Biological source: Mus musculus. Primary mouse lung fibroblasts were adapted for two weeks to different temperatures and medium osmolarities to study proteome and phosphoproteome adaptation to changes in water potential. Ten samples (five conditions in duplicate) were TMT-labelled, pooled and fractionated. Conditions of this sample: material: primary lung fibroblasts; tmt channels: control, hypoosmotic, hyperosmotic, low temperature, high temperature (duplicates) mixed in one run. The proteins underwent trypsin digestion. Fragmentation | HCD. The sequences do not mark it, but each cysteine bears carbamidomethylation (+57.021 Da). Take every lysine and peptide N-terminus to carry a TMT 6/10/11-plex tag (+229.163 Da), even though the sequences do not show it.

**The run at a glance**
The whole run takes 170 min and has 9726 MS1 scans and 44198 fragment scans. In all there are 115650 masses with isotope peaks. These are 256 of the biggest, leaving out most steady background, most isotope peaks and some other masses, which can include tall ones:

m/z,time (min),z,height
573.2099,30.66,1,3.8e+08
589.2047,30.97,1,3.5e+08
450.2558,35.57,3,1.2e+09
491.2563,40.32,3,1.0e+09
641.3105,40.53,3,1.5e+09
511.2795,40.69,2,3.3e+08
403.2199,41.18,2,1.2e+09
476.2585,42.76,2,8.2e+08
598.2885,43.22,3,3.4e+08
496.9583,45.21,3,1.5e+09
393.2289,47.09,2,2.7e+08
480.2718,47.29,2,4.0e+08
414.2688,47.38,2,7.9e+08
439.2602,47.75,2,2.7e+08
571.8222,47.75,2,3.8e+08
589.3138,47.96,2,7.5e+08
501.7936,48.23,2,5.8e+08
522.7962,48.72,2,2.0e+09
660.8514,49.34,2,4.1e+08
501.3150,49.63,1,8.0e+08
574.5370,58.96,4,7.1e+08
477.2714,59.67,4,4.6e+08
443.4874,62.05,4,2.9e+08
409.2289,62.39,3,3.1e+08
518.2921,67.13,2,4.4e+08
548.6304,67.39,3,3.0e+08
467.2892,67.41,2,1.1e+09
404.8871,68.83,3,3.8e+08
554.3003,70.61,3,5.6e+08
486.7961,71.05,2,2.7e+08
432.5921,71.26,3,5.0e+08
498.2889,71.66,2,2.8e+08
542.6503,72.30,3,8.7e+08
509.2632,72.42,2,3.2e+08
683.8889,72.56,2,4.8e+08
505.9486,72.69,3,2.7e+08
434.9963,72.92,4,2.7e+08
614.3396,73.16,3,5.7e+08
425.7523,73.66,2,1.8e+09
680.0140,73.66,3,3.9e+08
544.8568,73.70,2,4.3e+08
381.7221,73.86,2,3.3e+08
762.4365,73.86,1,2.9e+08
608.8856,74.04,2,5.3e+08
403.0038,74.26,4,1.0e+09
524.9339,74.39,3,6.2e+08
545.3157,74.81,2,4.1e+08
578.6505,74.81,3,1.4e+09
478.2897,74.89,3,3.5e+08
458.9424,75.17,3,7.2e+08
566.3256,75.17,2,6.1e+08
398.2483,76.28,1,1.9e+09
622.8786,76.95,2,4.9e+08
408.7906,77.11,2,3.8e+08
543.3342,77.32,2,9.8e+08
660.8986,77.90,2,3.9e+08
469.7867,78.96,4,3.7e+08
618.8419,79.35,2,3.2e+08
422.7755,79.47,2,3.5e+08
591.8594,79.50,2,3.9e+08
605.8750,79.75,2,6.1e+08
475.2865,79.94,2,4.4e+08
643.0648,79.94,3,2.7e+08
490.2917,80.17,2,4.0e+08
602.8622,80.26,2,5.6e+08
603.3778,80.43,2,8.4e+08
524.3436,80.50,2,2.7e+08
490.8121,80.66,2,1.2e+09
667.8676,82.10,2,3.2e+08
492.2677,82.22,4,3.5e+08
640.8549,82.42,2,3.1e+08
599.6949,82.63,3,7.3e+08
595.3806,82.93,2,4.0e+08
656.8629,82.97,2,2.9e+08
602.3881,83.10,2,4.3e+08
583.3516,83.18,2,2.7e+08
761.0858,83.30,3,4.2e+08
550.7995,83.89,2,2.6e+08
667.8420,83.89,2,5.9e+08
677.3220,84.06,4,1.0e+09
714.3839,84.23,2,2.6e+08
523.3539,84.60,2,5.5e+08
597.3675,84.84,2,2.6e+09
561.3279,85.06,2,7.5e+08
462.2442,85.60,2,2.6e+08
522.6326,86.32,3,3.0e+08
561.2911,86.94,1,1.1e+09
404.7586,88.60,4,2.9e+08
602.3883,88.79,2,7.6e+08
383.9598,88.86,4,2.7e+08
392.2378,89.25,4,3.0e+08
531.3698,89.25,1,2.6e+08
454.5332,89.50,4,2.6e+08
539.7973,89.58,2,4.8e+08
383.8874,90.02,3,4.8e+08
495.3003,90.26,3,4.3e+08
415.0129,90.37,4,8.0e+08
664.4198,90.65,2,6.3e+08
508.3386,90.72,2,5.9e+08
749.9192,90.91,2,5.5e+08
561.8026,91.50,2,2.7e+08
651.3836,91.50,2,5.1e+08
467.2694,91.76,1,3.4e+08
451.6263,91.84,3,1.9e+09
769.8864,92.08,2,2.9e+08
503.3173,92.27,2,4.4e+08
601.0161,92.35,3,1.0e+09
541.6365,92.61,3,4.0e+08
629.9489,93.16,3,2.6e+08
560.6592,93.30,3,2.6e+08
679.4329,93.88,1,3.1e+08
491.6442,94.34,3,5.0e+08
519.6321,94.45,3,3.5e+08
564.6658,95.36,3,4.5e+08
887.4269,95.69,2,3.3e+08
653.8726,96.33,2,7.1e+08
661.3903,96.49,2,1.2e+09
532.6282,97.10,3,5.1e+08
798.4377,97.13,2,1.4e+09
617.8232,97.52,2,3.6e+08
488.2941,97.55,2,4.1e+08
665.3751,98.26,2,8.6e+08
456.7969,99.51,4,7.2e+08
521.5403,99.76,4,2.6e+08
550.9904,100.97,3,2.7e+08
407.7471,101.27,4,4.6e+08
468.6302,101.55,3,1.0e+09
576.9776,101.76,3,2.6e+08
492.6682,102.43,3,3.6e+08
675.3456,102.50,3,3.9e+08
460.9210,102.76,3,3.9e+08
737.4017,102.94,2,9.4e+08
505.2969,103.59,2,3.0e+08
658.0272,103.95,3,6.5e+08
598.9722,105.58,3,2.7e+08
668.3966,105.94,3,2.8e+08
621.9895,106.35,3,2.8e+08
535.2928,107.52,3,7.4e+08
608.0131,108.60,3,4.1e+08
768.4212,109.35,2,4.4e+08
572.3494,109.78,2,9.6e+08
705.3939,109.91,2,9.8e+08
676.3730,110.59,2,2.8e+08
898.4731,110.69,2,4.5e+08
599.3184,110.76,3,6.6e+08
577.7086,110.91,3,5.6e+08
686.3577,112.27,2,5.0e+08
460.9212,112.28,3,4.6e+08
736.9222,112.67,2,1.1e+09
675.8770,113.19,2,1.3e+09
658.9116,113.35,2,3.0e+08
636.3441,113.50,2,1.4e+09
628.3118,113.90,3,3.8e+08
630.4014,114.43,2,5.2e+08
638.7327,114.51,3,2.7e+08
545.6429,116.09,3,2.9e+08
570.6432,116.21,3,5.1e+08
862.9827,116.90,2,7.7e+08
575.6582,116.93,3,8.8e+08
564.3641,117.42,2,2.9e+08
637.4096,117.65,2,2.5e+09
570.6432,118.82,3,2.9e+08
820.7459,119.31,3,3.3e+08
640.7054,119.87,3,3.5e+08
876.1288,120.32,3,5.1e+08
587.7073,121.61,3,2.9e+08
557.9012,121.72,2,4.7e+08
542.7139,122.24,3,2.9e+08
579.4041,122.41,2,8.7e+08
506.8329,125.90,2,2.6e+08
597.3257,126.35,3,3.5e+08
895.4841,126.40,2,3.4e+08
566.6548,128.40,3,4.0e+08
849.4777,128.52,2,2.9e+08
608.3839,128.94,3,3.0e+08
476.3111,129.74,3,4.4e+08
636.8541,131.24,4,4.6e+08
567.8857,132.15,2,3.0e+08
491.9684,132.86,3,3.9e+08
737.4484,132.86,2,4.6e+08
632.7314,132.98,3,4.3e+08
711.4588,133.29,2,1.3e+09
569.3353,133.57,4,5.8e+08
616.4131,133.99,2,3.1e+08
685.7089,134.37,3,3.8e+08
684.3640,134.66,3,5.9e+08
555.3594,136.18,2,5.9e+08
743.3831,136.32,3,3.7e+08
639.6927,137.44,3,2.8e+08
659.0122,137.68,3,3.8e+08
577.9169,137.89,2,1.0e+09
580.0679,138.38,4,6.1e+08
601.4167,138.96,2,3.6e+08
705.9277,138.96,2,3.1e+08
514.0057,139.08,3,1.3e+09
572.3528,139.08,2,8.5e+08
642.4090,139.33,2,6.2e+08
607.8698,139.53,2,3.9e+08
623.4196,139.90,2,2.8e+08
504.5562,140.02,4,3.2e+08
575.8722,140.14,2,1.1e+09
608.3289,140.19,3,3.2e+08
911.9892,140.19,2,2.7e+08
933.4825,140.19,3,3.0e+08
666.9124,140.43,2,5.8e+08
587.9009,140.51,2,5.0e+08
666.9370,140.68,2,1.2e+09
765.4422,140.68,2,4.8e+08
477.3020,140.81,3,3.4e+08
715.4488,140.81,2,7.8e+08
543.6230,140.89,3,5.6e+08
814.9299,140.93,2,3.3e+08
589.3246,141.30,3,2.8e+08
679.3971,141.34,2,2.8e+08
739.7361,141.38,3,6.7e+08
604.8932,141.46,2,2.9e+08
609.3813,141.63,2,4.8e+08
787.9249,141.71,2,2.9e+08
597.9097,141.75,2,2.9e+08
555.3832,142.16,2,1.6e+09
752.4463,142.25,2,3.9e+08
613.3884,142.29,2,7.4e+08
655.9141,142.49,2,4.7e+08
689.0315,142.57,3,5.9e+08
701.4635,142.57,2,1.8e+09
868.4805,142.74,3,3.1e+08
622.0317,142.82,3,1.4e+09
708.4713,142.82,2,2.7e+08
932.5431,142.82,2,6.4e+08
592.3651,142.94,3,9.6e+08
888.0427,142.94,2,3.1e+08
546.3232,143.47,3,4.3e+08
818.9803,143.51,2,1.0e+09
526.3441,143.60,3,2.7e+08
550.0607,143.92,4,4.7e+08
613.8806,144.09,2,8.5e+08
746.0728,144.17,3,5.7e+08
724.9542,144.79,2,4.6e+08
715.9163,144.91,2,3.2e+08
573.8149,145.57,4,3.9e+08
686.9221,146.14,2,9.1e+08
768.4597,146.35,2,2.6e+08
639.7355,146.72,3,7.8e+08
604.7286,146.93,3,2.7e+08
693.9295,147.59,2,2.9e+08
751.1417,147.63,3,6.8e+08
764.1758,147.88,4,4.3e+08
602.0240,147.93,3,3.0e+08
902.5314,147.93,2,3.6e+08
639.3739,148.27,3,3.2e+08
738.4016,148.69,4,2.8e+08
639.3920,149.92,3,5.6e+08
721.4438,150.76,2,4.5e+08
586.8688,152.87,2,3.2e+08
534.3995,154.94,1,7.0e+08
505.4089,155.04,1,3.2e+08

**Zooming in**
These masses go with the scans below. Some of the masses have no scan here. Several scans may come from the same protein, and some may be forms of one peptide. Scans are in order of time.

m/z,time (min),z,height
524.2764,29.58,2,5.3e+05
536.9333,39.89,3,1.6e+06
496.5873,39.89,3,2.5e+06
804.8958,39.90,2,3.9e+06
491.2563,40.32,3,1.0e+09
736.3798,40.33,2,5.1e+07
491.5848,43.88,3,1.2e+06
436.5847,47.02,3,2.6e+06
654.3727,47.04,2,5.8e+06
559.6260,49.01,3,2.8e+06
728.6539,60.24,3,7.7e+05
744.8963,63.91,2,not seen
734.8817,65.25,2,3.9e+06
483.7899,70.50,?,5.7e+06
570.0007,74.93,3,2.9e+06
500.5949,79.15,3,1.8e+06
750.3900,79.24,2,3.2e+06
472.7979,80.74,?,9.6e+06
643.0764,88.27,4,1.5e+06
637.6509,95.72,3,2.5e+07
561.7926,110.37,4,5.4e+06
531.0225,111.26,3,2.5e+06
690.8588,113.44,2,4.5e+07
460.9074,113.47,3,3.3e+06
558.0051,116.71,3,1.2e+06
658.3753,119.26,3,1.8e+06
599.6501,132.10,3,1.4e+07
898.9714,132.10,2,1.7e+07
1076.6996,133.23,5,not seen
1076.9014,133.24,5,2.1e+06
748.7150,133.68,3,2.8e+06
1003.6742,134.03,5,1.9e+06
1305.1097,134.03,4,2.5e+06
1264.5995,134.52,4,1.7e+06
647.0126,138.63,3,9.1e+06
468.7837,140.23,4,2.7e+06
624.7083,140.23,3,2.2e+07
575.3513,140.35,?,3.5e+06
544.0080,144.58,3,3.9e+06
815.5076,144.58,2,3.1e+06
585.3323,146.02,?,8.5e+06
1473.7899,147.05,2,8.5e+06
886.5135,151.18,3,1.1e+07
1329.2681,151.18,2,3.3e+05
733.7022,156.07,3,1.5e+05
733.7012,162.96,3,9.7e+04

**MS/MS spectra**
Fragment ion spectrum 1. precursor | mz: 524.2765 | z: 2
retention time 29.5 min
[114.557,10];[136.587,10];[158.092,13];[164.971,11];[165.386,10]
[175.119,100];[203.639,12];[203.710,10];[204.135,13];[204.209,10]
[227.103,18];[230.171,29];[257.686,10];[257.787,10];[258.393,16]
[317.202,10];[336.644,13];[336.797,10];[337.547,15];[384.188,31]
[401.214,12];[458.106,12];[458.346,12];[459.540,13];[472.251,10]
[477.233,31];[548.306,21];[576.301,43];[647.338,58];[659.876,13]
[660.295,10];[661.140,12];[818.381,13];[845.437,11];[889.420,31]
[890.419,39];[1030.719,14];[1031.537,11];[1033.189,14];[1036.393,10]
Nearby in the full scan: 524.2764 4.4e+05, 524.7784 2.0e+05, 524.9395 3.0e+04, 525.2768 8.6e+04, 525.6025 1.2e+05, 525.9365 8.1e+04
Annotation: y1 at 175.12 | y3 at 401.21 | y4 at 472.25 | b1 at 317.20 | b2 at 477.23 | b3 at 576.30 | b4 at 647.34 | y1-NH3 at 158.09 | y3-NH3 at 384.19 | a3 at 548.31 | internal PE at 227.10 | tag ion at 230.17
Candidates: {"SCVAPER": "95%"}

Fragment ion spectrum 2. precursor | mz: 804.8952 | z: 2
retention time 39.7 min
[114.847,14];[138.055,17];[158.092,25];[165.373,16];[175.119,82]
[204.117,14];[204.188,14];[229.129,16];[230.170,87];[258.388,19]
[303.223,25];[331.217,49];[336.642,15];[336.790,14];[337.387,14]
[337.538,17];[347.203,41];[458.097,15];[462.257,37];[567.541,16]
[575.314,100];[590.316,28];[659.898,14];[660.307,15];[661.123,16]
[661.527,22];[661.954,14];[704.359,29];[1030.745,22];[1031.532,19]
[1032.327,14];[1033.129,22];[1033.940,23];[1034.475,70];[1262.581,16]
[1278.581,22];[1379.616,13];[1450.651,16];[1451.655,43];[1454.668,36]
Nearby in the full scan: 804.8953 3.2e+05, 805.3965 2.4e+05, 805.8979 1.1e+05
Annotation: y1 at 175.12 | y3 at 347.20 | y5 at 575.31 | y11 at 1278.58 | b1 at 331.22 | b2 at 462.26 | b3 at 590.32 | b4 at 704.36 | b7 at 1034.48 | b9 at 1262.58 | y1-NH3 at 158.09 | y2-NH3 at 229.13 | a1 at 303.22 | tag ion at 230.17
Candidates: {"TMQNTNDVETAR": "99%"}

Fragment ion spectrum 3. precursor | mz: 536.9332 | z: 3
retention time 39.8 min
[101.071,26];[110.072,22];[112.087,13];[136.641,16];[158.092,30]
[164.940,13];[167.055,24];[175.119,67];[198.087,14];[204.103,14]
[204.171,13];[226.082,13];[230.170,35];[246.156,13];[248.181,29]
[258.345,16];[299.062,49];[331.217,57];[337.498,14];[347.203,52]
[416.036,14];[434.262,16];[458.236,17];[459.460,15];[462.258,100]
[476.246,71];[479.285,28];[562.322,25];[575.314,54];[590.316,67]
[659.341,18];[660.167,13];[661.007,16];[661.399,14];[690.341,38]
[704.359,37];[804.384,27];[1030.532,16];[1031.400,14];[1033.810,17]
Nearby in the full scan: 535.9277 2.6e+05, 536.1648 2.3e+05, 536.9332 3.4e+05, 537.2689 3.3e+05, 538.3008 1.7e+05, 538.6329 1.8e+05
The same neutral mass as scan 2, in a different charge state and at about the same time. The peaks in common include that scan's b1, b2, b3, b4, y1, y3 and y5.
Annotation: y1 at 175.12 | y2 at 246.16 | y3 at 347.20 | y4 at 476.25 | y5 at 575.31 | y6 at 690.34 | y7 at 804.38 | b1 at 331.22 | b2 at 462.26 | b3 at 590.32 | b4 at 704.36 | y1-NH3 at 158.09 | y4-H2O at 458.24 | a2 at 434.26 | a3 at 562.32 | Q immonium at 101.07 | R-NH3 immonium at 112.09 | tag ion at 230.17
Candidates: {"TMQNTNDVETAR": "99%"}

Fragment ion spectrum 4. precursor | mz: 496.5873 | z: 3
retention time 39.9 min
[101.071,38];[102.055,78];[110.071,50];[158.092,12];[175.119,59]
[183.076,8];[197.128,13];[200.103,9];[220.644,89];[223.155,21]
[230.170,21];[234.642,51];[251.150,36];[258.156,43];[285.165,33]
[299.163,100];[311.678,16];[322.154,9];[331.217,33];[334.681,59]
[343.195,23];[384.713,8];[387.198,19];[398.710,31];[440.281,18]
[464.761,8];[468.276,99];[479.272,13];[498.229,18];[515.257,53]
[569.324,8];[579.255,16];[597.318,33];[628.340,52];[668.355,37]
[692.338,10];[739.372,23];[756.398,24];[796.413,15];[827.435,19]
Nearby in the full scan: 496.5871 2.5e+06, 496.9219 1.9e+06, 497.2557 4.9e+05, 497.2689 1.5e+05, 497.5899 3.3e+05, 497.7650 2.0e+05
Annotation: y1 at 175.12 | y2 at 322.15 | y4 at 579.26 | y5 at 692.34 | b1 at 331.22 | b2 at 468.28 | b2²⁺ at 234.64 | b3 at 597.32 | b3²⁺ at 299.16 | b4 at 668.36 | b4²⁺ at 334.68 | b5 at 796.41 | b5²⁺ at 398.71 | y1-NH3 at 158.09 | y2-CH4SO at 258.16 | y3-CH4SO at 387.20 | y4-CH4SO at 515.26 | y5-CH4SO at 628.34 | y6-CH4SO at 756.40 | y7-CH4SO at 827.44 | a2 at 440.28 | a3 at 569.32 | internal AQ at 200.10 | Q immonium at 101.07 | E immonium at 102.06 | H immonium at 110.07 | tag ion at 230.17
Candidates: {"THEAQIQEM[Oxidation]R": "99%"}

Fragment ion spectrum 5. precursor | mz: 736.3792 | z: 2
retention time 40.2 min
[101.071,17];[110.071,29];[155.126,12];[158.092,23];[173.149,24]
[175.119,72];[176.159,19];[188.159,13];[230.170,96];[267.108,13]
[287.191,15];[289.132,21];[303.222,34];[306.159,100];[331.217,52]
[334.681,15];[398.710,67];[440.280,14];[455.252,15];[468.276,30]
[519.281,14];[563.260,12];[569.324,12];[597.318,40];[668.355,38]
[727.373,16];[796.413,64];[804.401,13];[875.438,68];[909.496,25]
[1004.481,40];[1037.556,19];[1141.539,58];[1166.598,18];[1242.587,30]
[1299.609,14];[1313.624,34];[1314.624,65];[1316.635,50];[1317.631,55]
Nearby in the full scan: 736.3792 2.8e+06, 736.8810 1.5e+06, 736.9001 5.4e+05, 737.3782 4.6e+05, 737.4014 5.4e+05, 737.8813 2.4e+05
Against scan 4, this peptide measures about 16.00 Da lighter. Shared peaks include that scan's b1, b2, b3, b4, b5, b5²⁺ and y1. Moved by the same mass: that scan's y2 to 306.16, y4 to 563.26.
Annotation: y1 at 175.12 | y2 at 306.16 | y4 at 563.26 | y6 at 804.40 | y7 at 875.44 | y8 at 1004.48 | y9 at 1141.54 | b1 at 331.22 | b2 at 468.28 | b3 at 597.32 | b4 at 668.36 | b5 at 796.41 | b5²⁺ at 398.71 | b6 at 909.50 | b6²⁺ at 455.25 | b7 at 1037.56 | b7²⁺ at 519.28 | b8 at 1166.60 | y1-NH3 at 158.09 | y2-NH3 at 289.13 | a1 at 303.22 | a2 at 440.28 | a3 at 569.32 | precursor-H2O²⁺ at 727.37 | internal HE at 267.11 | Q immonium at 101.07 | H immonium at 110.07 | tag ion at 230.17
Candidates: {"THEAQIQEMR": "99%"}

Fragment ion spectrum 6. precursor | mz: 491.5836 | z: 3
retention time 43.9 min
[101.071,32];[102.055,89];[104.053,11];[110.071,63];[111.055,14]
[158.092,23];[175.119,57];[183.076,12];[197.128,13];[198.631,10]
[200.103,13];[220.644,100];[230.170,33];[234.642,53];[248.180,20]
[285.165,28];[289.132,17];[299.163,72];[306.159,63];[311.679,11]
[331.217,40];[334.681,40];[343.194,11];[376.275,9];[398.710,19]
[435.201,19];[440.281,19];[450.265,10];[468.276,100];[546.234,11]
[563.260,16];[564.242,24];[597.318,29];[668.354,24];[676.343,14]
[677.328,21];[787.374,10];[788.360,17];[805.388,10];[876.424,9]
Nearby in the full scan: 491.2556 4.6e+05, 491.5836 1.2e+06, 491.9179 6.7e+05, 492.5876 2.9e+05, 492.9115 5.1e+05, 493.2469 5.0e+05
Against scan 5, the neutral mass is about 0.99 Da heavier. Shared peaks include that scan's b1, b2, b3, b4, b5²⁺, y1 and y2. Shifted by that mass: that scan's y4 to 564.24, y6 to 805.39, y7 to 876.42.
Annotation: y1 at 175.12 | y2 at 306.16 | y3 at 435.20 | y4 at 564.24 | y5 at 677.33 | y6 at 805.39 | y7 at 876.42 | b1 at 331.22 | b2 at 468.28 | b2²⁺ at 234.64 | b3 at 597.32 | b3²⁺ at 299.16 | b4 at 668.35 | b4²⁺ at 334.68 | b5²⁺ at 398.71 | y1-NH3 at 158.09 | y2-NH3 at 289.13 | y4-H2O at 546.23 | y6-H2O at 787.37 | y6-NH3 at 788.36 | b2-H2O at 450.27 | a2 at 440.28 | internal AQ at 200.10 | Q immonium at 101.07 | E immonium at 102.06 | M immonium at 104.05 | H immonium at 110.07 | tag ion at 230.17
Candidates: {"THEAQIQ[Deamidated]EMR": "95%"}

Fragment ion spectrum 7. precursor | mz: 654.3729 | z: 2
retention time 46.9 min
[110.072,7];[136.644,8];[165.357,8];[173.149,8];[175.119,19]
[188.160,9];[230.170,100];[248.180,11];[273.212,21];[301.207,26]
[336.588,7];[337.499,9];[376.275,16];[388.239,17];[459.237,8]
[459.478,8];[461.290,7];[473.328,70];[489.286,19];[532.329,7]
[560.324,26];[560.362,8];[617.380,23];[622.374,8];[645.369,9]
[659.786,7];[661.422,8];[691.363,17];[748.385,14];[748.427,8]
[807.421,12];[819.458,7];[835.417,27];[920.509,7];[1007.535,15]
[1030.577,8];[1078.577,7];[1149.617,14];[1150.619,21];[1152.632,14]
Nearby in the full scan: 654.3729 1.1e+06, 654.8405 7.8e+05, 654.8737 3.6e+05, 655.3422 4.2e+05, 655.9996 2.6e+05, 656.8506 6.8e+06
Annotation: y1 at 376.28 | y2 at 473.33 | y3 at 560.36 | y4 at 617.38 | y5 at 748.43 | y6 at 819.46 | y7 at 920.51 | y8 at 1007.54 | b1 at 301.21 | b2 at 388.24 | b3 at 489.29 | b4 at 560.32 | b5 at 691.36 | b6 at 748.39 | b7 at 835.42 | a1 at 273.21 | a3 at 461.29 | a4 at 532.33 | a7 at 807.42 | precursor-H2O²⁺ at 645.37 | tag ion at 230.17
Candidates: {"ASTAMGSPK": "99%"}

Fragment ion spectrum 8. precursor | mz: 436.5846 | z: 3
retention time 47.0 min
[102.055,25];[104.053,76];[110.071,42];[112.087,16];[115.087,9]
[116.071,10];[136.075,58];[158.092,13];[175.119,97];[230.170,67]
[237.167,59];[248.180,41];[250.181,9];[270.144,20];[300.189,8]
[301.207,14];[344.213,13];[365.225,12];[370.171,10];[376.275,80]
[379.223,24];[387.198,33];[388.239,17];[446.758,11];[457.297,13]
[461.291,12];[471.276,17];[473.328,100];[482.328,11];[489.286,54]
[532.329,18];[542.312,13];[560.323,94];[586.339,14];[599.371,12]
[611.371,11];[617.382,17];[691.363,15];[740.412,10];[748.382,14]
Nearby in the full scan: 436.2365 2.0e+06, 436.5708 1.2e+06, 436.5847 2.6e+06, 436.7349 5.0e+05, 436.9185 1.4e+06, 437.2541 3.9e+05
Same neutral mass as scan 7, at another charge and at about the same time. The peaks in common include that scan's b2, b3, b4, b5, b6, y1, y2 and y4.
Annotation: y1 at 376.28 | y2 at 473.33 | y2²⁺ at 237.17 | y4 at 617.38 | b1 at 301.21 | b2 at 388.24 | b3 at 489.29 | b4 at 560.32 | b5 at 691.36 | b6 at 748.38 | y4-H2O at 599.37 | y4-H2O²⁺ at 300.19 | b3-H2O at 471.28 | b4-H2O at 542.31 | a3 at 461.29 | a4 at 532.33 | M immonium at 104.05 | tag ion at 230.17
Candidates: {"ASTAMGSPK": "99%"}

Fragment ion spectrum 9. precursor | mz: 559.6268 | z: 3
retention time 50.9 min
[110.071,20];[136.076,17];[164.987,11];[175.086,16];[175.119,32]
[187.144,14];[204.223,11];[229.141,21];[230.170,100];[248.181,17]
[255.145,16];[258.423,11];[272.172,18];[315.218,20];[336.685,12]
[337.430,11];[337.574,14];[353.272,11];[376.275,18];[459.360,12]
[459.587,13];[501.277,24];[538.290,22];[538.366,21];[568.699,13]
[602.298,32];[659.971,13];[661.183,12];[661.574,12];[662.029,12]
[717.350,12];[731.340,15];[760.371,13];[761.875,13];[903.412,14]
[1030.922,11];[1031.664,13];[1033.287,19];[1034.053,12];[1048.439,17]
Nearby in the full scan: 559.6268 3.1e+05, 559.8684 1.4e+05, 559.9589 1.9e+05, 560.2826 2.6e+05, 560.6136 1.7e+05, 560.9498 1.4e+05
Annotation: y1 at 175.12 | y2 at 272.17 | y7²⁺ at 538.29 | b3 at 602.30 | b4 at 731.34 | y2-NH3 at 255.15 | tag ion at 230.17
Candidates: {"NEEEGEKMPR": "90%"}

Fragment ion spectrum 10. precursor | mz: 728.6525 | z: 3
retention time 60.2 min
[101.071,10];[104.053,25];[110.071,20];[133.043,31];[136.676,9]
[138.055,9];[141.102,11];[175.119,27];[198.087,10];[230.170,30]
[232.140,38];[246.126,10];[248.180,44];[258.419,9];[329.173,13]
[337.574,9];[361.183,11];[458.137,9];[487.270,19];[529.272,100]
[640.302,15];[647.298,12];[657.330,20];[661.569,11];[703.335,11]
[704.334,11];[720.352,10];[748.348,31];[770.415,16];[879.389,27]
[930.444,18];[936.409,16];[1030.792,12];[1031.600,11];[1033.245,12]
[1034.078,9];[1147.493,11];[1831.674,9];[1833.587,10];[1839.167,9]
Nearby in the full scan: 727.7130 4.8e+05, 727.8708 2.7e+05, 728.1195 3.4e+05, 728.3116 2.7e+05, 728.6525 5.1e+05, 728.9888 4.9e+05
Annotation: y1 at 175.12 | y2 at 232.14 | y3 at 361.18 | y5 at 529.27 | y6 at 657.33 | y7 at 770.42 | y8 at 930.44 | y10 at 1147.49 | b2 at 487.27 | b3 at 647.30 | b4 at 748.35 | b5 at 879.39 | b6 at 936.41 | y6-NH3 at 640.30 | a4 at 720.35 | Q immonium at 101.07 | M immonium at 104.05 | C(cam) immonium at 133.04 | tag ion at 230.17
Candidates: {"EQCTMGTGCCLQPAEGR": "99%"}

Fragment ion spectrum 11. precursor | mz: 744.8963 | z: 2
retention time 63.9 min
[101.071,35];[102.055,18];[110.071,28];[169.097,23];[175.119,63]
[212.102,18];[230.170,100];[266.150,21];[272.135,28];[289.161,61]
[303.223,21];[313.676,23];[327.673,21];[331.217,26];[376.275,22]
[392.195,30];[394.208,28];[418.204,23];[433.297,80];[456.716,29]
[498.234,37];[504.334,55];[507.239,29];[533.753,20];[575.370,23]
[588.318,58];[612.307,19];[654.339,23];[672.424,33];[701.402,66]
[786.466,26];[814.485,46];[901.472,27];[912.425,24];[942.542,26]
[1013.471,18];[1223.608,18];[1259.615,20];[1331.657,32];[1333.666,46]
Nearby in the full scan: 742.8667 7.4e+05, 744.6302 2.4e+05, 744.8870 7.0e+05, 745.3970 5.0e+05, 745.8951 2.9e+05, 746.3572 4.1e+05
Annotation: y1 at 175.12 | y2 at 289.16 | y3 at 418.20 | y7 at 901.47 | b1 at 331.22 | b3 at 588.32 | b4 at 701.40 | b5 at 814.49 | b6 at 942.54 | y2-NH3 at 272.14 | a1 at 303.22 | Q immonium at 101.07 | E immonium at 102.06 | tag ion at 230.17
Candidates: {"TQELLQEENR": "99%"}

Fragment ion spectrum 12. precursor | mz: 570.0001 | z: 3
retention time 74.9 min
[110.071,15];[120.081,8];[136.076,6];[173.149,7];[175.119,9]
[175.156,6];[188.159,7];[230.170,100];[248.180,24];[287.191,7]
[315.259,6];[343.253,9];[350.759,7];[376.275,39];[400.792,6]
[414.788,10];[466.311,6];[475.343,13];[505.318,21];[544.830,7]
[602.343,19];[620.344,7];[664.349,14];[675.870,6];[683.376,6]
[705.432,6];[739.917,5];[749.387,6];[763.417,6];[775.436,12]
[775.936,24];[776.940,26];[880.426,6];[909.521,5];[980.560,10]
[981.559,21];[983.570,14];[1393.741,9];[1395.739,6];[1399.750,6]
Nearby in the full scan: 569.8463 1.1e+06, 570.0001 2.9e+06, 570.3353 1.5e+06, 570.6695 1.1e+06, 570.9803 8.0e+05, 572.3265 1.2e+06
Annotation: y1 at 376.28 | y2 at 505.32 | y3 at 620.34 | y4 at 749.39 | y5 at 880.43 | y7²⁺ at 683.38 | b1 at 343.25 | b2²⁺ at 350.76 | b3²⁺ at 414.79 | b5²⁺ at 544.83 | b6²⁺ at 602.34 | a1 at 315.26 | tag ion at 230.17
Candidates: {"LKQMEDEK": "99%"}

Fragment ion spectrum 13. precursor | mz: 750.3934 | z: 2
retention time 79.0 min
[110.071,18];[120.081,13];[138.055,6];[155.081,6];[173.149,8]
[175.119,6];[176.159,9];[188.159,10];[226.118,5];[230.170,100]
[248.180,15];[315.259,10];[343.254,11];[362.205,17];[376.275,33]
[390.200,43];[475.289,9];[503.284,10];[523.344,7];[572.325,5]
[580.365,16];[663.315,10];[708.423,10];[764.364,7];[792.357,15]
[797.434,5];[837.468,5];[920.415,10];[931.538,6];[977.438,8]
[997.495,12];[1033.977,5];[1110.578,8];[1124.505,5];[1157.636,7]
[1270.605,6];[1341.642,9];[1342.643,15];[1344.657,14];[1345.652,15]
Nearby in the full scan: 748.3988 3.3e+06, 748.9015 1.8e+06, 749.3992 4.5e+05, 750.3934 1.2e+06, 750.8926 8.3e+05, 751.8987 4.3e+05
Annotation: y1 at 376.28 | y2 at 523.34 | y3 at 580.37 | y4 at 708.42 | y5 at 837.47 | y6 at 997.50 | y7 at 1110.58 | b1 at 390.20 | b2 at 503.28 | b3 at 663.32 | b4 at 792.36 | b5 at 920.42 | b6 at 977.44 | b7 at 1124.51 | a1 at 362.21 | a2 at 475.29 | a4 at 764.36 | F immonium at 120.08 | tag ion at 230.17
Candidates: {"CICEQGFK": "99%"}

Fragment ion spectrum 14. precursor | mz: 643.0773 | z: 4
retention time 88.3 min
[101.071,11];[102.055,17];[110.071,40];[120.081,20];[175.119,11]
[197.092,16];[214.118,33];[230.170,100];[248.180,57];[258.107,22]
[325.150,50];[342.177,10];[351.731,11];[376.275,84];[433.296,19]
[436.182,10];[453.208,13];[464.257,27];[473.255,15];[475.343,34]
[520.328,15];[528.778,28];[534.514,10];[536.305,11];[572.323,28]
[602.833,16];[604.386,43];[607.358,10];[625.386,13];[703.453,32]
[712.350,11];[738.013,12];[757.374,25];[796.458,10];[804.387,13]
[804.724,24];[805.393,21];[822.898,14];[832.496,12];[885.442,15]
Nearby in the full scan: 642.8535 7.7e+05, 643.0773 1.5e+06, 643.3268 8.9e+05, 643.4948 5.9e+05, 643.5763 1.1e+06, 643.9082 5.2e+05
Annotation: y1 at 376.28 | y2 at 433.30 | y3 at 520.33 | y4 at 607.36 | y8²⁺ at 528.78 | b11²⁺ at 757.37 | Q immonium at 101.07 | E immonium at 102.06 | tag ion at 230.17
Candidates: {"QAQQERDELADEIANSSGK with a sodium ion in place of a proton (+21.982 Da); the site is not settled": "40%"}

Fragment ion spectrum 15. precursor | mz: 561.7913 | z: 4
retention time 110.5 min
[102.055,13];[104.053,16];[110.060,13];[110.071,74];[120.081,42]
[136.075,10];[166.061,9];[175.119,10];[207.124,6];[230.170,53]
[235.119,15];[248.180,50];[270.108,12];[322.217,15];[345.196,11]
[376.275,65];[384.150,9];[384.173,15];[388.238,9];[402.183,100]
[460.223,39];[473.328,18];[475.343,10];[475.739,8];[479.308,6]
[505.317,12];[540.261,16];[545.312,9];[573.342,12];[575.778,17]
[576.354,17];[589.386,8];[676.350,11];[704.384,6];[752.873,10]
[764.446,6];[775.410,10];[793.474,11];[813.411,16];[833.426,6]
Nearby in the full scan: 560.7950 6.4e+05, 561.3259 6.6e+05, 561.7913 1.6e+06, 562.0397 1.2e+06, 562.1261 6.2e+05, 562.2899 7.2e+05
Annotation: y1 at 376.28 | y2 at 505.32 | y3 at 576.35 | b3 at 573.34 | b4 at 704.38 | b5 at 833.43 | E immonium at 102.06 | M immonium at 104.05 | tag ion at 230.17
Candidates: {"LTEMETMQSQLM[Oxidation]AEK": "60%", "LTEMETM[Oxidation]QSQLMAEK": "25%"}
Localization is not certain.

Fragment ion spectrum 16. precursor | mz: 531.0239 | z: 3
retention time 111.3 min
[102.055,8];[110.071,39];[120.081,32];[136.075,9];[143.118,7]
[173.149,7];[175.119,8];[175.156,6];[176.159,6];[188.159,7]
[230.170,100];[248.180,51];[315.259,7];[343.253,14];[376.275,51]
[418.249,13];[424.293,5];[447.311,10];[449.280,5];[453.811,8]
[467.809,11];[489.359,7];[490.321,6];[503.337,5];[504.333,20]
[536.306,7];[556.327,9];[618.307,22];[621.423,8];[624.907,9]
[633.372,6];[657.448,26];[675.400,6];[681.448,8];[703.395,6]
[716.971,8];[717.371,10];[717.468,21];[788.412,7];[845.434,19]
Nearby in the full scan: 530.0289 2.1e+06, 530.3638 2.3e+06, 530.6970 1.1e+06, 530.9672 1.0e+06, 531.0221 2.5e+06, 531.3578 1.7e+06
Annotation: y1 at 376.28 | y2 at 489.36 | y4 at 657.45 | y7²⁺ at 624.91 | b1 at 343.25 | b2 at 490.32 | b4²⁺ at 467.81 | a1 at 315.26 | F immonium at 120.08 | tag ion at 230.17
Candidates: {"LFSKPALK": "99%"}

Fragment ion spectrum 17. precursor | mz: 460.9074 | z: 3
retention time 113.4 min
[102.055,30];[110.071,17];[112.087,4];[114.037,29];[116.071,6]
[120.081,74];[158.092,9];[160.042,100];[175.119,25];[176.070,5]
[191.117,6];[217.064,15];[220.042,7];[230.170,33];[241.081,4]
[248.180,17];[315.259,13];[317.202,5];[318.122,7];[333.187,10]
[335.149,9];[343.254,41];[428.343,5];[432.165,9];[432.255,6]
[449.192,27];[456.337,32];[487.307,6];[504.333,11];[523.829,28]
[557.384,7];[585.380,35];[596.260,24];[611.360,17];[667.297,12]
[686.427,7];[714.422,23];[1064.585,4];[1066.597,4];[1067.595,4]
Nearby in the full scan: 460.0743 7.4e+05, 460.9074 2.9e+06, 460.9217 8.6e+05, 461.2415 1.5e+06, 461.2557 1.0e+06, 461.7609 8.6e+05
Annotation: y1 at 175.12 | y2 at 335.15 | y3 at 449.19 | y4 at 596.26 | y5 at 667.30 | b1 at 343.25 | b2 at 456.34 | b3 at 585.38 | b4 at 714.42 | y1-NH3 at 158.09 | y2-NH3 at 318.12 | y3-NH3 at 432.17 | a1 at 315.26 | a2 at 428.34 | a3 at 557.38 | a4 at 686.43 | E immonium at 102.06 | R-NH3 immonium at 112.09 | F immonium at 120.08 | tag ion at 230.17
Candidates: {"LLEEAFNCR": "99%"}

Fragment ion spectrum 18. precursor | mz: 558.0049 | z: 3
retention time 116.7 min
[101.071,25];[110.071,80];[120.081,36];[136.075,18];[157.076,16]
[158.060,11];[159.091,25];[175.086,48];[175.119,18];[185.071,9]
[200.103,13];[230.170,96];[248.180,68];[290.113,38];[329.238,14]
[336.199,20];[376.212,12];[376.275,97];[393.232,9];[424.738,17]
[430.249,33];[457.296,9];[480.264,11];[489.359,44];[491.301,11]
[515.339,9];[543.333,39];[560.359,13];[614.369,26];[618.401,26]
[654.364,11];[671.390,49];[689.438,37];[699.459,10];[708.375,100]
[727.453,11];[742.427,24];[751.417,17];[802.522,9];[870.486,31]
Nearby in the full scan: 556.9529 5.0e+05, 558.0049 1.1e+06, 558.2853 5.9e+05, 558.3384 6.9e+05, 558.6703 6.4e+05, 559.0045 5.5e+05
Annotation: y1 at 376.28 | y2 at 489.36 | y3 at 618.40 | y4 at 689.44 | y5 at 802.52 | b2 at 430.25 | b3 at 543.33 | b4 at 671.39 | b5 at 742.43 | b6 at 870.49 | b4-NH3 at 654.36 | a3 at 515.34 | Q immonium at 101.07 | tag ion at 230.17
Candidates: {"AELQAQIAELK": "99%"}

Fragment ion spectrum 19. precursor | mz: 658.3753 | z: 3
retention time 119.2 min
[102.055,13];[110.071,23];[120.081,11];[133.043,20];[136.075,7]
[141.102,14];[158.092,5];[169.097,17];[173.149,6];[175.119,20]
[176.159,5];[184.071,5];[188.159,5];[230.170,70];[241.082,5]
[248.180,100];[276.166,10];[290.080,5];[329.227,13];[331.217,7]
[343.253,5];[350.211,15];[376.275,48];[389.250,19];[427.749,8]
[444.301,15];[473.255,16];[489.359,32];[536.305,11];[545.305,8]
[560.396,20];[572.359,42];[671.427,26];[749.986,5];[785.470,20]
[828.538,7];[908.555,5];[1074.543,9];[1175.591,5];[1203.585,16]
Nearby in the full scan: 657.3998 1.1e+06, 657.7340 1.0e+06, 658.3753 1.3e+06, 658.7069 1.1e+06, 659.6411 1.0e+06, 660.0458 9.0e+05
Annotation: y1 at 376.28 | y2 at 489.36 | y3 at 560.40 | y4²⁺ at 329.23 | b1 at 331.22 | b2 at 444.30 | b3 at 572.36 | b4 at 671.43 | b5 at 785.47 | b7 at 1074.54 | b8 at 1203.59 | a8 at 1175.59 | E immonium at 102.06 | C(cam) immonium at 133.04 | tag ion at 230.17
Candidates: {"TLQVNCEEIPALK": "99%"}

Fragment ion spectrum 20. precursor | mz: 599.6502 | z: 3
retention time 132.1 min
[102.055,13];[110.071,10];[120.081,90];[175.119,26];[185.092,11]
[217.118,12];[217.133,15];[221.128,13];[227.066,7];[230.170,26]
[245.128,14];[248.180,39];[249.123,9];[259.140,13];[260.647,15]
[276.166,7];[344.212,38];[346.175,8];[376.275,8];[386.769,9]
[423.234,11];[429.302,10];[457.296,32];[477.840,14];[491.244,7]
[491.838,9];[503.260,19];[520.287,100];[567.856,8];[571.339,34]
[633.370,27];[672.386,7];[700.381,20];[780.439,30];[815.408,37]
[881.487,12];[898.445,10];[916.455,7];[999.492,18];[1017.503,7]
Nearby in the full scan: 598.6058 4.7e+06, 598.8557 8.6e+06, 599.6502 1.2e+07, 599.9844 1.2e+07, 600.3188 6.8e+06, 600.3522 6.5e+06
Annotation: y1 at 175.12 | y2 at 276.17 | y3 at 423.23 | y4 at 520.29 | y4²⁺ at 260.65 | y5 at 633.37 | y6 at 780.44 | y7 at 881.49 | b1 at 344.21 | b2 at 457.30 | b3 at 571.34 | b4 at 700.38 | b5 at 815.41 | b6 at 916.46 | b7 at 1017.50 | y2-NH3 at 259.14 | y4-NH3 at 503.26 | b6-H2O at 898.45 | b7-H2O at 999.49 | a2 at 429.30 | a4 at 672.39 | internal PF-CO at 217.13 | internal TF-CO at 221.13 | internal PF at 245.13 | internal TF at 249.12 | internal PFT at 346.18 | E immonium at 102.06 | F immonium at 120.08 | tag ion at 230.17
Candidates: {"NLNEDTTFLPFTR": "99%"}

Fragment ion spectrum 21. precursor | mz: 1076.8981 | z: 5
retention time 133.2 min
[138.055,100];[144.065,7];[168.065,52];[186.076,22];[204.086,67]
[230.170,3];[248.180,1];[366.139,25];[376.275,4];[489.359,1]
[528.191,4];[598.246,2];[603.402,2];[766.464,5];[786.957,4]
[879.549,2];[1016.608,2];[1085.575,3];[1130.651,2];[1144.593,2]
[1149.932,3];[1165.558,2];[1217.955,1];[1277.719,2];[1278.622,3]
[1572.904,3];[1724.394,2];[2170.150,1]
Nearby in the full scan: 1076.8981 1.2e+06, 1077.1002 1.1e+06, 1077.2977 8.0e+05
Annotation: -
Candidates: unassigned

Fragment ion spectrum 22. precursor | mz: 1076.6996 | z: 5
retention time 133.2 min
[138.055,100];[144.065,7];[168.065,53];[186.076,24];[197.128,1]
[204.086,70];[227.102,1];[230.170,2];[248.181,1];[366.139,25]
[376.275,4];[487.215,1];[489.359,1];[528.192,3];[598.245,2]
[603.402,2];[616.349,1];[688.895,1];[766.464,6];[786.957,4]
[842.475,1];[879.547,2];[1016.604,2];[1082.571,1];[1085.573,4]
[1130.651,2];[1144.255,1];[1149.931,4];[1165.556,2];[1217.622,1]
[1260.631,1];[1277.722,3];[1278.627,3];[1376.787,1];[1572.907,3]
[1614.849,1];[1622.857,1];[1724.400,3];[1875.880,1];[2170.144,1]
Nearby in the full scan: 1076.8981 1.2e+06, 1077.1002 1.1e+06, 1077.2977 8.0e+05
Annotation: y1 at 376.28 | y2 at 489.36 | y3 at 603.40 | y4 at 766.46 | y5 at 879.55 | y6 at 1016.60 | y7 at 1130.65 | y8 at 1277.72 | y9 at 1376.79 | y9²⁺ at 688.90 | y11 at 1572.91 | y11²⁺ at 786.96 | y16 at 2170.14 | y16²⁺ at 1085.57 | b4 at 616.35 | y12-NH3²⁺ at 842.48 | HexNAc fragment at 138.06 | HexNAc fragment at 144.07 | HexNAc-2H2O at 168.07 | HexNAc-H2O at 186.08 | HexNAc at 204.09 | HexHexNAc at 366.14 | Hex2HexNAc at 528.19 | Y1³⁺ at 1149.93 | Y2³⁺ at 1217.62 | Y0²⁺ at 1622.86 | Y1²⁺ at 1724.40 | internal PV at 197.13 | internal PE at 227.10 | internal PEENQ at 598.25 | tag ion at 230.17
Candidates: {"ESGLNMTLPEENQPVVFNHIYNIK with an N-glycan of about 2134 Da, composition not settled, taking the precursor as the M+1 isotope peak": "90%"}

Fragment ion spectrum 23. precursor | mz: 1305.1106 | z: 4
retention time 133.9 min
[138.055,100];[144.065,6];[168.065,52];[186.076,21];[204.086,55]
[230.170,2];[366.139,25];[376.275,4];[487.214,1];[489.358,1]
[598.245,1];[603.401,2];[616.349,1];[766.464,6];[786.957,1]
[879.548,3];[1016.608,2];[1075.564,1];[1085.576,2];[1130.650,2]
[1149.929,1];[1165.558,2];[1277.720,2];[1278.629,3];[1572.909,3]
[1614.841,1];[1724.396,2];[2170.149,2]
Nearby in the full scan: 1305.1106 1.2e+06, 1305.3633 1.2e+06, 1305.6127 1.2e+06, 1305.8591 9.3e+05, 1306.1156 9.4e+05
Annotation: -
Candidates: unidentified

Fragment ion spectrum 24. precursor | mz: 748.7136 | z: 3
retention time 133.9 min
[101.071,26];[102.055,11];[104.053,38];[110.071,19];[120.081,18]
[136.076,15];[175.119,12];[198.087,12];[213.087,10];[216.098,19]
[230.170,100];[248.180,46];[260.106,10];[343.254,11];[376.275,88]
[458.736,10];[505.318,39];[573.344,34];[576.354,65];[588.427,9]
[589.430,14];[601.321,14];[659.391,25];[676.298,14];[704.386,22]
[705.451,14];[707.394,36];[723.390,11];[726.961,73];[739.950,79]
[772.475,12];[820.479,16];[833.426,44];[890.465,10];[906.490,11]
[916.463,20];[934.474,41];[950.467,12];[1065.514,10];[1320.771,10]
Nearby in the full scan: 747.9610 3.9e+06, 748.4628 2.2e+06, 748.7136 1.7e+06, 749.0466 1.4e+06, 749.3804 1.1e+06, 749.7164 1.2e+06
Annotation: y1 at 376.28 | y2 at 505.32 | y3 at 576.35 | y4 at 707.39 | y5 at 820.48 | b1 at 343.25 | b3 at 573.34 | b4 at 704.39 | b5 at 833.43 | b6 at 934.47 | b6-H2O at 916.46 | internal QS-H2O at 198.09 | internal QS at 216.10 | Q immonium at 101.07 | E immonium at 102.06 | M immonium at 104.05 | tag ion at 230.17
Candidates: {"LTEMETM[Oxidation]QSQLMAEK": "95%"}

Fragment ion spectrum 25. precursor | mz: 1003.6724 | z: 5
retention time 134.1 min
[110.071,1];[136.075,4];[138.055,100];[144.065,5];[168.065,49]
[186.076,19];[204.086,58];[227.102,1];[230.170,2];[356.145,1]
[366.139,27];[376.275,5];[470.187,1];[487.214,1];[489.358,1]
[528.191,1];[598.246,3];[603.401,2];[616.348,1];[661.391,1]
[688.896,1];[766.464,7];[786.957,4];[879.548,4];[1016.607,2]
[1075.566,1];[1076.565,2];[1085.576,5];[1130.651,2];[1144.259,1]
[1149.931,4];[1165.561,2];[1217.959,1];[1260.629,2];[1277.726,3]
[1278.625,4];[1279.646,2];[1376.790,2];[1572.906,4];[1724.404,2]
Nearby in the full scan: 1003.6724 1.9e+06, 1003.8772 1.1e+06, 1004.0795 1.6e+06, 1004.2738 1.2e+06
Annotation: -
Candidates: not identified

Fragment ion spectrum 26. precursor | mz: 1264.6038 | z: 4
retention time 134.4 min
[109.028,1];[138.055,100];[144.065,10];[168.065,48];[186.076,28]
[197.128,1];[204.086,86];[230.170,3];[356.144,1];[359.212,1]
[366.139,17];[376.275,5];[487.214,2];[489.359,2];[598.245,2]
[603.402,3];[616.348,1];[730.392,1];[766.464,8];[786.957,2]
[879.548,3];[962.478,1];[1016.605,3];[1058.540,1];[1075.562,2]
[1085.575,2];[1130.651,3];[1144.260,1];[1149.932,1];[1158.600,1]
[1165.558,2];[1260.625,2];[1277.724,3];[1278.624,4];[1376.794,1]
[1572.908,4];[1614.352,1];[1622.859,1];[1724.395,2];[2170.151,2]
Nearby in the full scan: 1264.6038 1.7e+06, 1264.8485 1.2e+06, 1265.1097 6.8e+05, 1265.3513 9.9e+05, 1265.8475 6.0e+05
Annotation: y1 at 376.28 | y2 at 489.36 | y3 at 603.40 | y4 at 766.46 | y5 at 879.55 | y6 at 1016.61 | y7 at 1130.65 | y8 at 1277.72 | y9 at 1376.79 | y11 at 1572.91 | y11²⁺ at 786.96 | y16 at 2170.15 | y16²⁺ at 1085.58 | b1 at 359.21 | b4 at 616.35 | b5 at 730.39 | b7 at 962.48 | b8 at 1075.56 | b8-NH3 at 1058.54 | HexNAc fragment at 138.06 | HexNAc fragment at 144.07 | HexNAc-2H2O at 168.07 | HexNAc-H2O at 186.08 | HexNAc at 204.09 | HexHexNAc at 366.14 | Y1³⁺ at 1149.93 | Y0²⁺ at 1622.86 | Y1²⁺ at 1724.40 | internal PV at 197.13 | internal PEE at 356.14 | internal PEENQ at 598.25 | tag ion at 230.17
Candidates: {"ESGLNMTLPEENQPVVFNHIYNIK carrying about 1810 Da of N-glycan of unsettled composition, taking the precursor as the M+1 isotope peak": "90%"}

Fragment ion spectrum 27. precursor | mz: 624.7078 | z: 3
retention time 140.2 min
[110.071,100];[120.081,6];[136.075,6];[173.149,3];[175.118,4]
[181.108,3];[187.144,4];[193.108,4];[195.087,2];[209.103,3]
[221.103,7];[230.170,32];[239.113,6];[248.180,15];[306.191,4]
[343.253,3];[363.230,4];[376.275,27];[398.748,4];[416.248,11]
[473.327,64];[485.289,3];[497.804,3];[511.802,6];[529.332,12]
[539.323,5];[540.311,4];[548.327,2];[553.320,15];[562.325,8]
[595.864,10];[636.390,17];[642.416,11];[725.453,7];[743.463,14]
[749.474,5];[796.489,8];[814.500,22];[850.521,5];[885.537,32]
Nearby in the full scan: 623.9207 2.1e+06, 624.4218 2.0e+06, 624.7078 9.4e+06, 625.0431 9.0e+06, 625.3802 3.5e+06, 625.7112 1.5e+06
Annotation: y1 at 376.28 | y2 at 473.33 | y3 at 636.39 | y4 at 749.47 | y5 at 850.52 | b1 at 416.25 | b2 at 529.33 | b3 at 642.42 | b4 at 743.46 | b5 at 814.50 | b6 at 885.54 | b7²⁺ at 511.80 | b8²⁺ at 562.33 | y6-H2O²⁺ at 485.29 | b4-H2O at 725.45 | b5-H2O at 796.49 | b8-H2O²⁺ at 553.32 | internal AH-CO at 181.11 | internal AH at 209.10 | internal HT-H2O at 221.10 | internal HT at 239.11 | H immonium at 110.07 | Y immonium at 136.08 | tag ion at 230.17
Candidates: {"WILTAAHTIYPK": "99%"}

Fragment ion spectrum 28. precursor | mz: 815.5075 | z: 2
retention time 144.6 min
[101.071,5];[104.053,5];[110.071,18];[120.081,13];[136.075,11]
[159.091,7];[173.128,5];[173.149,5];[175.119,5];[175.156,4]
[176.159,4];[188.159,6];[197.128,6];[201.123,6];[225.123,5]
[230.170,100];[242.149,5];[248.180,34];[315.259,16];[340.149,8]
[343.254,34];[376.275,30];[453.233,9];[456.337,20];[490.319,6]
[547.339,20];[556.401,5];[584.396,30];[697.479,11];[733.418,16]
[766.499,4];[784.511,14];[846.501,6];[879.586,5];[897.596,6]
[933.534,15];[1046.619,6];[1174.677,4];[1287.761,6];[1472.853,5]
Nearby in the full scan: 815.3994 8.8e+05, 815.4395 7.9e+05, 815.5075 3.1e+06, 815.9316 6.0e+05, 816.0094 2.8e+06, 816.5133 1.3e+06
Annotation: y1 at 376.28 | y2 at 490.32 | y3 at 547.34 | y4 at 733.42 | y5 at 846.50 | y6 at 933.53 | y7 at 1046.62 | y8 at 1174.68 | y9 at 1287.76 | b1 at 343.25 | b2 at 456.34 | b3 at 584.40 | b4 at 697.48 | b5 at 784.51 | b6 at 897.60 | b5-H2O at 766.50 | b6-H2O at 879.59 | a1 at 315.26 | a3 at 556.40 | internal IS-CO at 173.13 | internal IS at 201.12 | internal LQ at 242.15 | Q immonium at 101.07 | W immonium at 159.09 | tag ion at 230.17
Candidates: {"LLQISLWGNK": "99%"}

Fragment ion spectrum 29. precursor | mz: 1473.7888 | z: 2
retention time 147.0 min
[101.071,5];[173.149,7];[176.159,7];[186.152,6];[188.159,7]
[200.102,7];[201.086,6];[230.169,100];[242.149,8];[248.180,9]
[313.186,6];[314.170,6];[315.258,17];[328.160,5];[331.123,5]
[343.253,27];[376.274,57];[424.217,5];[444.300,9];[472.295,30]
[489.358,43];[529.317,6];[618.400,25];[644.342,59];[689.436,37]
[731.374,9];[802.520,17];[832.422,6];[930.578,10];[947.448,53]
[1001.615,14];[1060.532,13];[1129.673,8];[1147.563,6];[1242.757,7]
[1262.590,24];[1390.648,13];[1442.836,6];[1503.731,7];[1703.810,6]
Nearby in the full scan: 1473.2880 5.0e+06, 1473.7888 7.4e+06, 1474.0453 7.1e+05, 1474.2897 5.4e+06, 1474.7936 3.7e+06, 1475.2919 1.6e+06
Annotation: y1 at 376.27 | y2 at 489.36 | y3 at 618.40 | y4 at 689.44 | y5 at 802.52 | y6 at 930.58 | y7 at 1001.62 | y8 at 1129.67 | y9 at 1242.76 | y11 at 1442.84 | b1 at 343.25 | b2 at 472.30 | b3 at 529.32 | b4 at 644.34 | b5 at 731.37 | b6 at 832.42 | b7 at 947.45 | b8 at 1060.53 | b9 at 1147.56 | b10 at 1262.59 | b11 at 1390.65 | b12 at 1503.73 | b14 at 1703.81 | a1 at 315.26 | a2 at 444.30 | internal QA at 200.10 | internal AE at 201.09 | internal QI at 242.15 | internal QIA at 313.19 | internal IAE at 314.17 | internal QAQ at 328.16 | internal SDQ at 331.12 | Q immonium at 101.07 | tag ion at 230.17
Candidates: {"LEGDSTDLSDQIAELQAQIAELK selected as M+1": "99%"}

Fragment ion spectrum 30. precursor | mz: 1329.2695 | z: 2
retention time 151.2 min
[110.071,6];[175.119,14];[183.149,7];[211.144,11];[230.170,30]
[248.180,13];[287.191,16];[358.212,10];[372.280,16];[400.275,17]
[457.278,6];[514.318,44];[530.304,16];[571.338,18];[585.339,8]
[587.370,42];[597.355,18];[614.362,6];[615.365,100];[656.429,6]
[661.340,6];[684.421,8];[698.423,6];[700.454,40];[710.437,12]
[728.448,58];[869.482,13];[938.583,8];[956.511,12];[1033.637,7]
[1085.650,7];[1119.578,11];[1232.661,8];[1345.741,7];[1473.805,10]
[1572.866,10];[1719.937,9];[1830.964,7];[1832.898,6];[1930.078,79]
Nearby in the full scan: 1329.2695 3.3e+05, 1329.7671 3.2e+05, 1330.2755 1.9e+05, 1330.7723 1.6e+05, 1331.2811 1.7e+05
Annotation: y1 at 175.12 | y4 at 530.30 | y7 at 869.48 | y8 at 956.51 | y9 at 1119.58 | y10 at 1232.66 | y11 at 1345.74 | y12 at 1473.81 | y13 at 1572.87 | y14 at 1719.94 | y16 at 1930.08 | b1 at 287.19 | b2 at 400.28 | b3 at 514.32 | b4 at 615.37 | b5 at 728.45 | b7 at 938.58 | b8 at 1085.65 | b4-H2O at 597.36 | b5-H2O at 710.44 | a2 at 372.28 | a4 at 587.37 | a5 at 700.45 | internal IP-CO at 183.15 | internal IP at 211.14 | internal PLF at 358.21 | internal PLFV at 457.28 | internal PLFVQ at 585.34 | internal PLFVQL at 698.42 | tag ion at 230.17
Candidates: {"GLNTIPLFVQLLYSPIENIQR": "99%"}

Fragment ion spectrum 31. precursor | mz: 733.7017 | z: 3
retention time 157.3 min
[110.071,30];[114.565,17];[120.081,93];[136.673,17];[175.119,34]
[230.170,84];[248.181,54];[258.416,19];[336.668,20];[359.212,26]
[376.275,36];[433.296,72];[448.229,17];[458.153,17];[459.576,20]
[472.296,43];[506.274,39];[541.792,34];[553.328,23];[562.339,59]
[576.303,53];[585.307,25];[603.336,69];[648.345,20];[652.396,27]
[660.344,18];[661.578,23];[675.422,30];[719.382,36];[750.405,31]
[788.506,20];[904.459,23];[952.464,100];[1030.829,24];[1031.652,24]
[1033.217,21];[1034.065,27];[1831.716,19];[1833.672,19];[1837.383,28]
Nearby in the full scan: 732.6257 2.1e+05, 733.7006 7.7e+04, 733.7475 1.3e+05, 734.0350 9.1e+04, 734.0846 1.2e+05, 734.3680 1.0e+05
Annotation: y1 at 175.12 | y3 at 448.23 | y5 at 648.35 | y6 at 719.38 | y8 at 904.46 | b1 at 359.21 | b2 at 472.30 | b3 at 603.34 | b4 at 750.41 | b6 at 952.46 | F immonium at 120.08 | tag ion at 230.17
Candidates: {"EIMFSDITENAATVSWR": "99%"}

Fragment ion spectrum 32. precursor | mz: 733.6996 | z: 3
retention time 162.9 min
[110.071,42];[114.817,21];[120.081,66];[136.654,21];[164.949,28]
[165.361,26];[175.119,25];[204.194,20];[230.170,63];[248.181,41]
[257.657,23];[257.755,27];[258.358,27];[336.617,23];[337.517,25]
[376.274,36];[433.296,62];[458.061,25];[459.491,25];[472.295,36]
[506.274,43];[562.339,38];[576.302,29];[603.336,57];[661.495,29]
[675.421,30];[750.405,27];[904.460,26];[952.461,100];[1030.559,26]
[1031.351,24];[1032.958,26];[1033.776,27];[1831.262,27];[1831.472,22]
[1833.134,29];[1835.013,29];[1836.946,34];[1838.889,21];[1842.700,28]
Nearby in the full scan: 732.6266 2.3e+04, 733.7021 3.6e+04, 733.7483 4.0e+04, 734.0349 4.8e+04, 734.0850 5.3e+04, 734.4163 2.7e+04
The same precursor as scan 31, but 6 min later. Shared peaks include that scan's b2, b3, b4, b6, y1 and y8.
Annotation: y1 at 175.12 | y8 at 904.46 | b2 at 472.30 | b3 at 603.34 | b4 at 750.41 | b6 at 952.46 | b15 at 1838.89 | F immonium at 120.08 | tag ion at 230.17
Candidates: {"EIMFSDITENAATVSWR": "90%"}

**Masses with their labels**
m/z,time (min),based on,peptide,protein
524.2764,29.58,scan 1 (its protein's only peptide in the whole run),SCVAPER,Cd55 (rests on one peptide)
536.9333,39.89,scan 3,TMQNTNDVETAR,Ctnnb1
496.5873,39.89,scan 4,THEAQIQEM[Oxidation]R,Myh9
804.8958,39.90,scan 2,TMQNTNDVETAR,Ctnnb1
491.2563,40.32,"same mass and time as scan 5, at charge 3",THEAQIQEMR,Myh9
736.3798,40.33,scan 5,THEAQIQEMR,Myh9
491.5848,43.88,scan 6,THEAQIQ[Deamidated]EMR,Myh9
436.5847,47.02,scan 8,ASTAMGSPK,a variant or close relative of Tnc
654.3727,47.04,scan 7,ASTAMGSPK,a variant or close relative of Tnc
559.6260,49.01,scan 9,NEEEGEKMPR,C1ra (or a close relative)
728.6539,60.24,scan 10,EQCTMGTGCCLQPAEGR,Tnc
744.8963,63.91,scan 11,TQELLQEENR,Myh9
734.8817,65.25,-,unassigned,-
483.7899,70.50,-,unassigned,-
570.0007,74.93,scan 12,LKQMEDEK,Myh9
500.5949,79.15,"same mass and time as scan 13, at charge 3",CICEQGFK,Tnc
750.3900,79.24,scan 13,CICEQGFK,Tnc
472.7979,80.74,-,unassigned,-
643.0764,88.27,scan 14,QAQQERDELADEIANSSGK with a sodium ion in place of a proton (+21.982 Da); the site is not settled (only a guess),"Myh9, if the peptide is right"
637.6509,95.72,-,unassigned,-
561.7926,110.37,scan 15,LTEMETMQSQLM[Oxidation]AEK (site uncertain),Myh9
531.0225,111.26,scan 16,LFSKPALK,Kdm3a
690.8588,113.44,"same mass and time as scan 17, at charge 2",LLEEAFNCR,Thop1
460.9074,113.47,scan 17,LLEEAFNCR,Thop1
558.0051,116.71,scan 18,AELQAQIAELK,Myh9
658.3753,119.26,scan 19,TLQVNCEEIPALK,Kdm3a
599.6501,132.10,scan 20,NLNEDTTFLPFTR,Thop1
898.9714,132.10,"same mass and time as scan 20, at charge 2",NLNEDTTFLPFTR,Thop1
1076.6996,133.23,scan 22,"ESGLNMTLPEENQPVVFNHIYNIK plus an N-glycan near 2134 Da; its composition is open, taking the precursor as the M+1 isotope peak",Tnc
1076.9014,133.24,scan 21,unassigned,-
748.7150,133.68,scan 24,LTEMETM[Oxidation]QSQLMAEK,Myh9
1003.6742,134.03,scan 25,unassigned,-
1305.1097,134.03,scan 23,unassigned,-
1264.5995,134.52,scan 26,"ESGLNMTLPEENQPVVFNHIYNIK, glycosylated (about 1810 Da of glycan, composition uncertain), taking the precursor as the M+1 isotope peak",Tnc
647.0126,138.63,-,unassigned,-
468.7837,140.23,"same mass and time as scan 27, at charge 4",WILTAAHTIYPK,C1ra (or a close relative)
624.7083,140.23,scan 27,WILTAAHTIYPK,C1ra (or a close relative)
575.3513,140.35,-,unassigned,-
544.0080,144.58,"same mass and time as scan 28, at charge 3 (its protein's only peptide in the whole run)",LLQISLWGNK,Armt1 (rests on one peptide)
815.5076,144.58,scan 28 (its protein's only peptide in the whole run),LLQISLWGNK,Armt1 (rests on one peptide)
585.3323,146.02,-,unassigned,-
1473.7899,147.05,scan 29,LEGDSTDLSDQIAELQAQIAELK selected as M+1,Myh9
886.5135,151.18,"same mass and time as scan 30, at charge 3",GLNTIPLFVQLLYSPIENIQR,Ctnnb1
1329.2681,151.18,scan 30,GLNTIPLFVQLLYSPIENIQR,Ctnnb1
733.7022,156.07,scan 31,EIMFSDITENAATVSWR,Tnc
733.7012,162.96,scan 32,EIMFSDITENAATVSWR,Tnc

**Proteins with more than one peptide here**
- Scans 2, 3 and 30: 2 peptides of Catenin beta-1 (Ctnnb1, Q02248). These scans cover residues 201-212 and 592-612 of its 781 residues.
- Scans 4, 5, 6, 11, 12, 15, 18, 24 and 29: 6 peptides of Myosin-9 (Myh9, Q8VDD5). These scans cover residues 868-882, 1053-1075, 1182-1191, 1313-1322 and 1331-1338 of its 1960 residues. Scan 14 may belong here too.
- Scans 7, 8, 10, 13, 22, 26, 31 and 32: 5 peptides of Tenascin (Tnc, Q80YX1) or of its close relatives.
- Scans 9 and 27: 2 peptides of Complement C1r-A subcomponent (C1ra, Q8CG16). These scans cover residues 436-445 and 495-506 of its 707 residues. Each could also come from a close relative.
- Scans 16 and 19: 2 peptides of Lysine-specific demethylase 3A (Kdm3a, Q6PCM1). These scans cover residues 220-232 and 760-767 of its 1323 residues.
- Scans 17 and 20: 2 peptides of Thimet oligopeptidase (Thop1, Q8C1A5). These scans cover residues 181-193 and 239-247 of its 687 residues.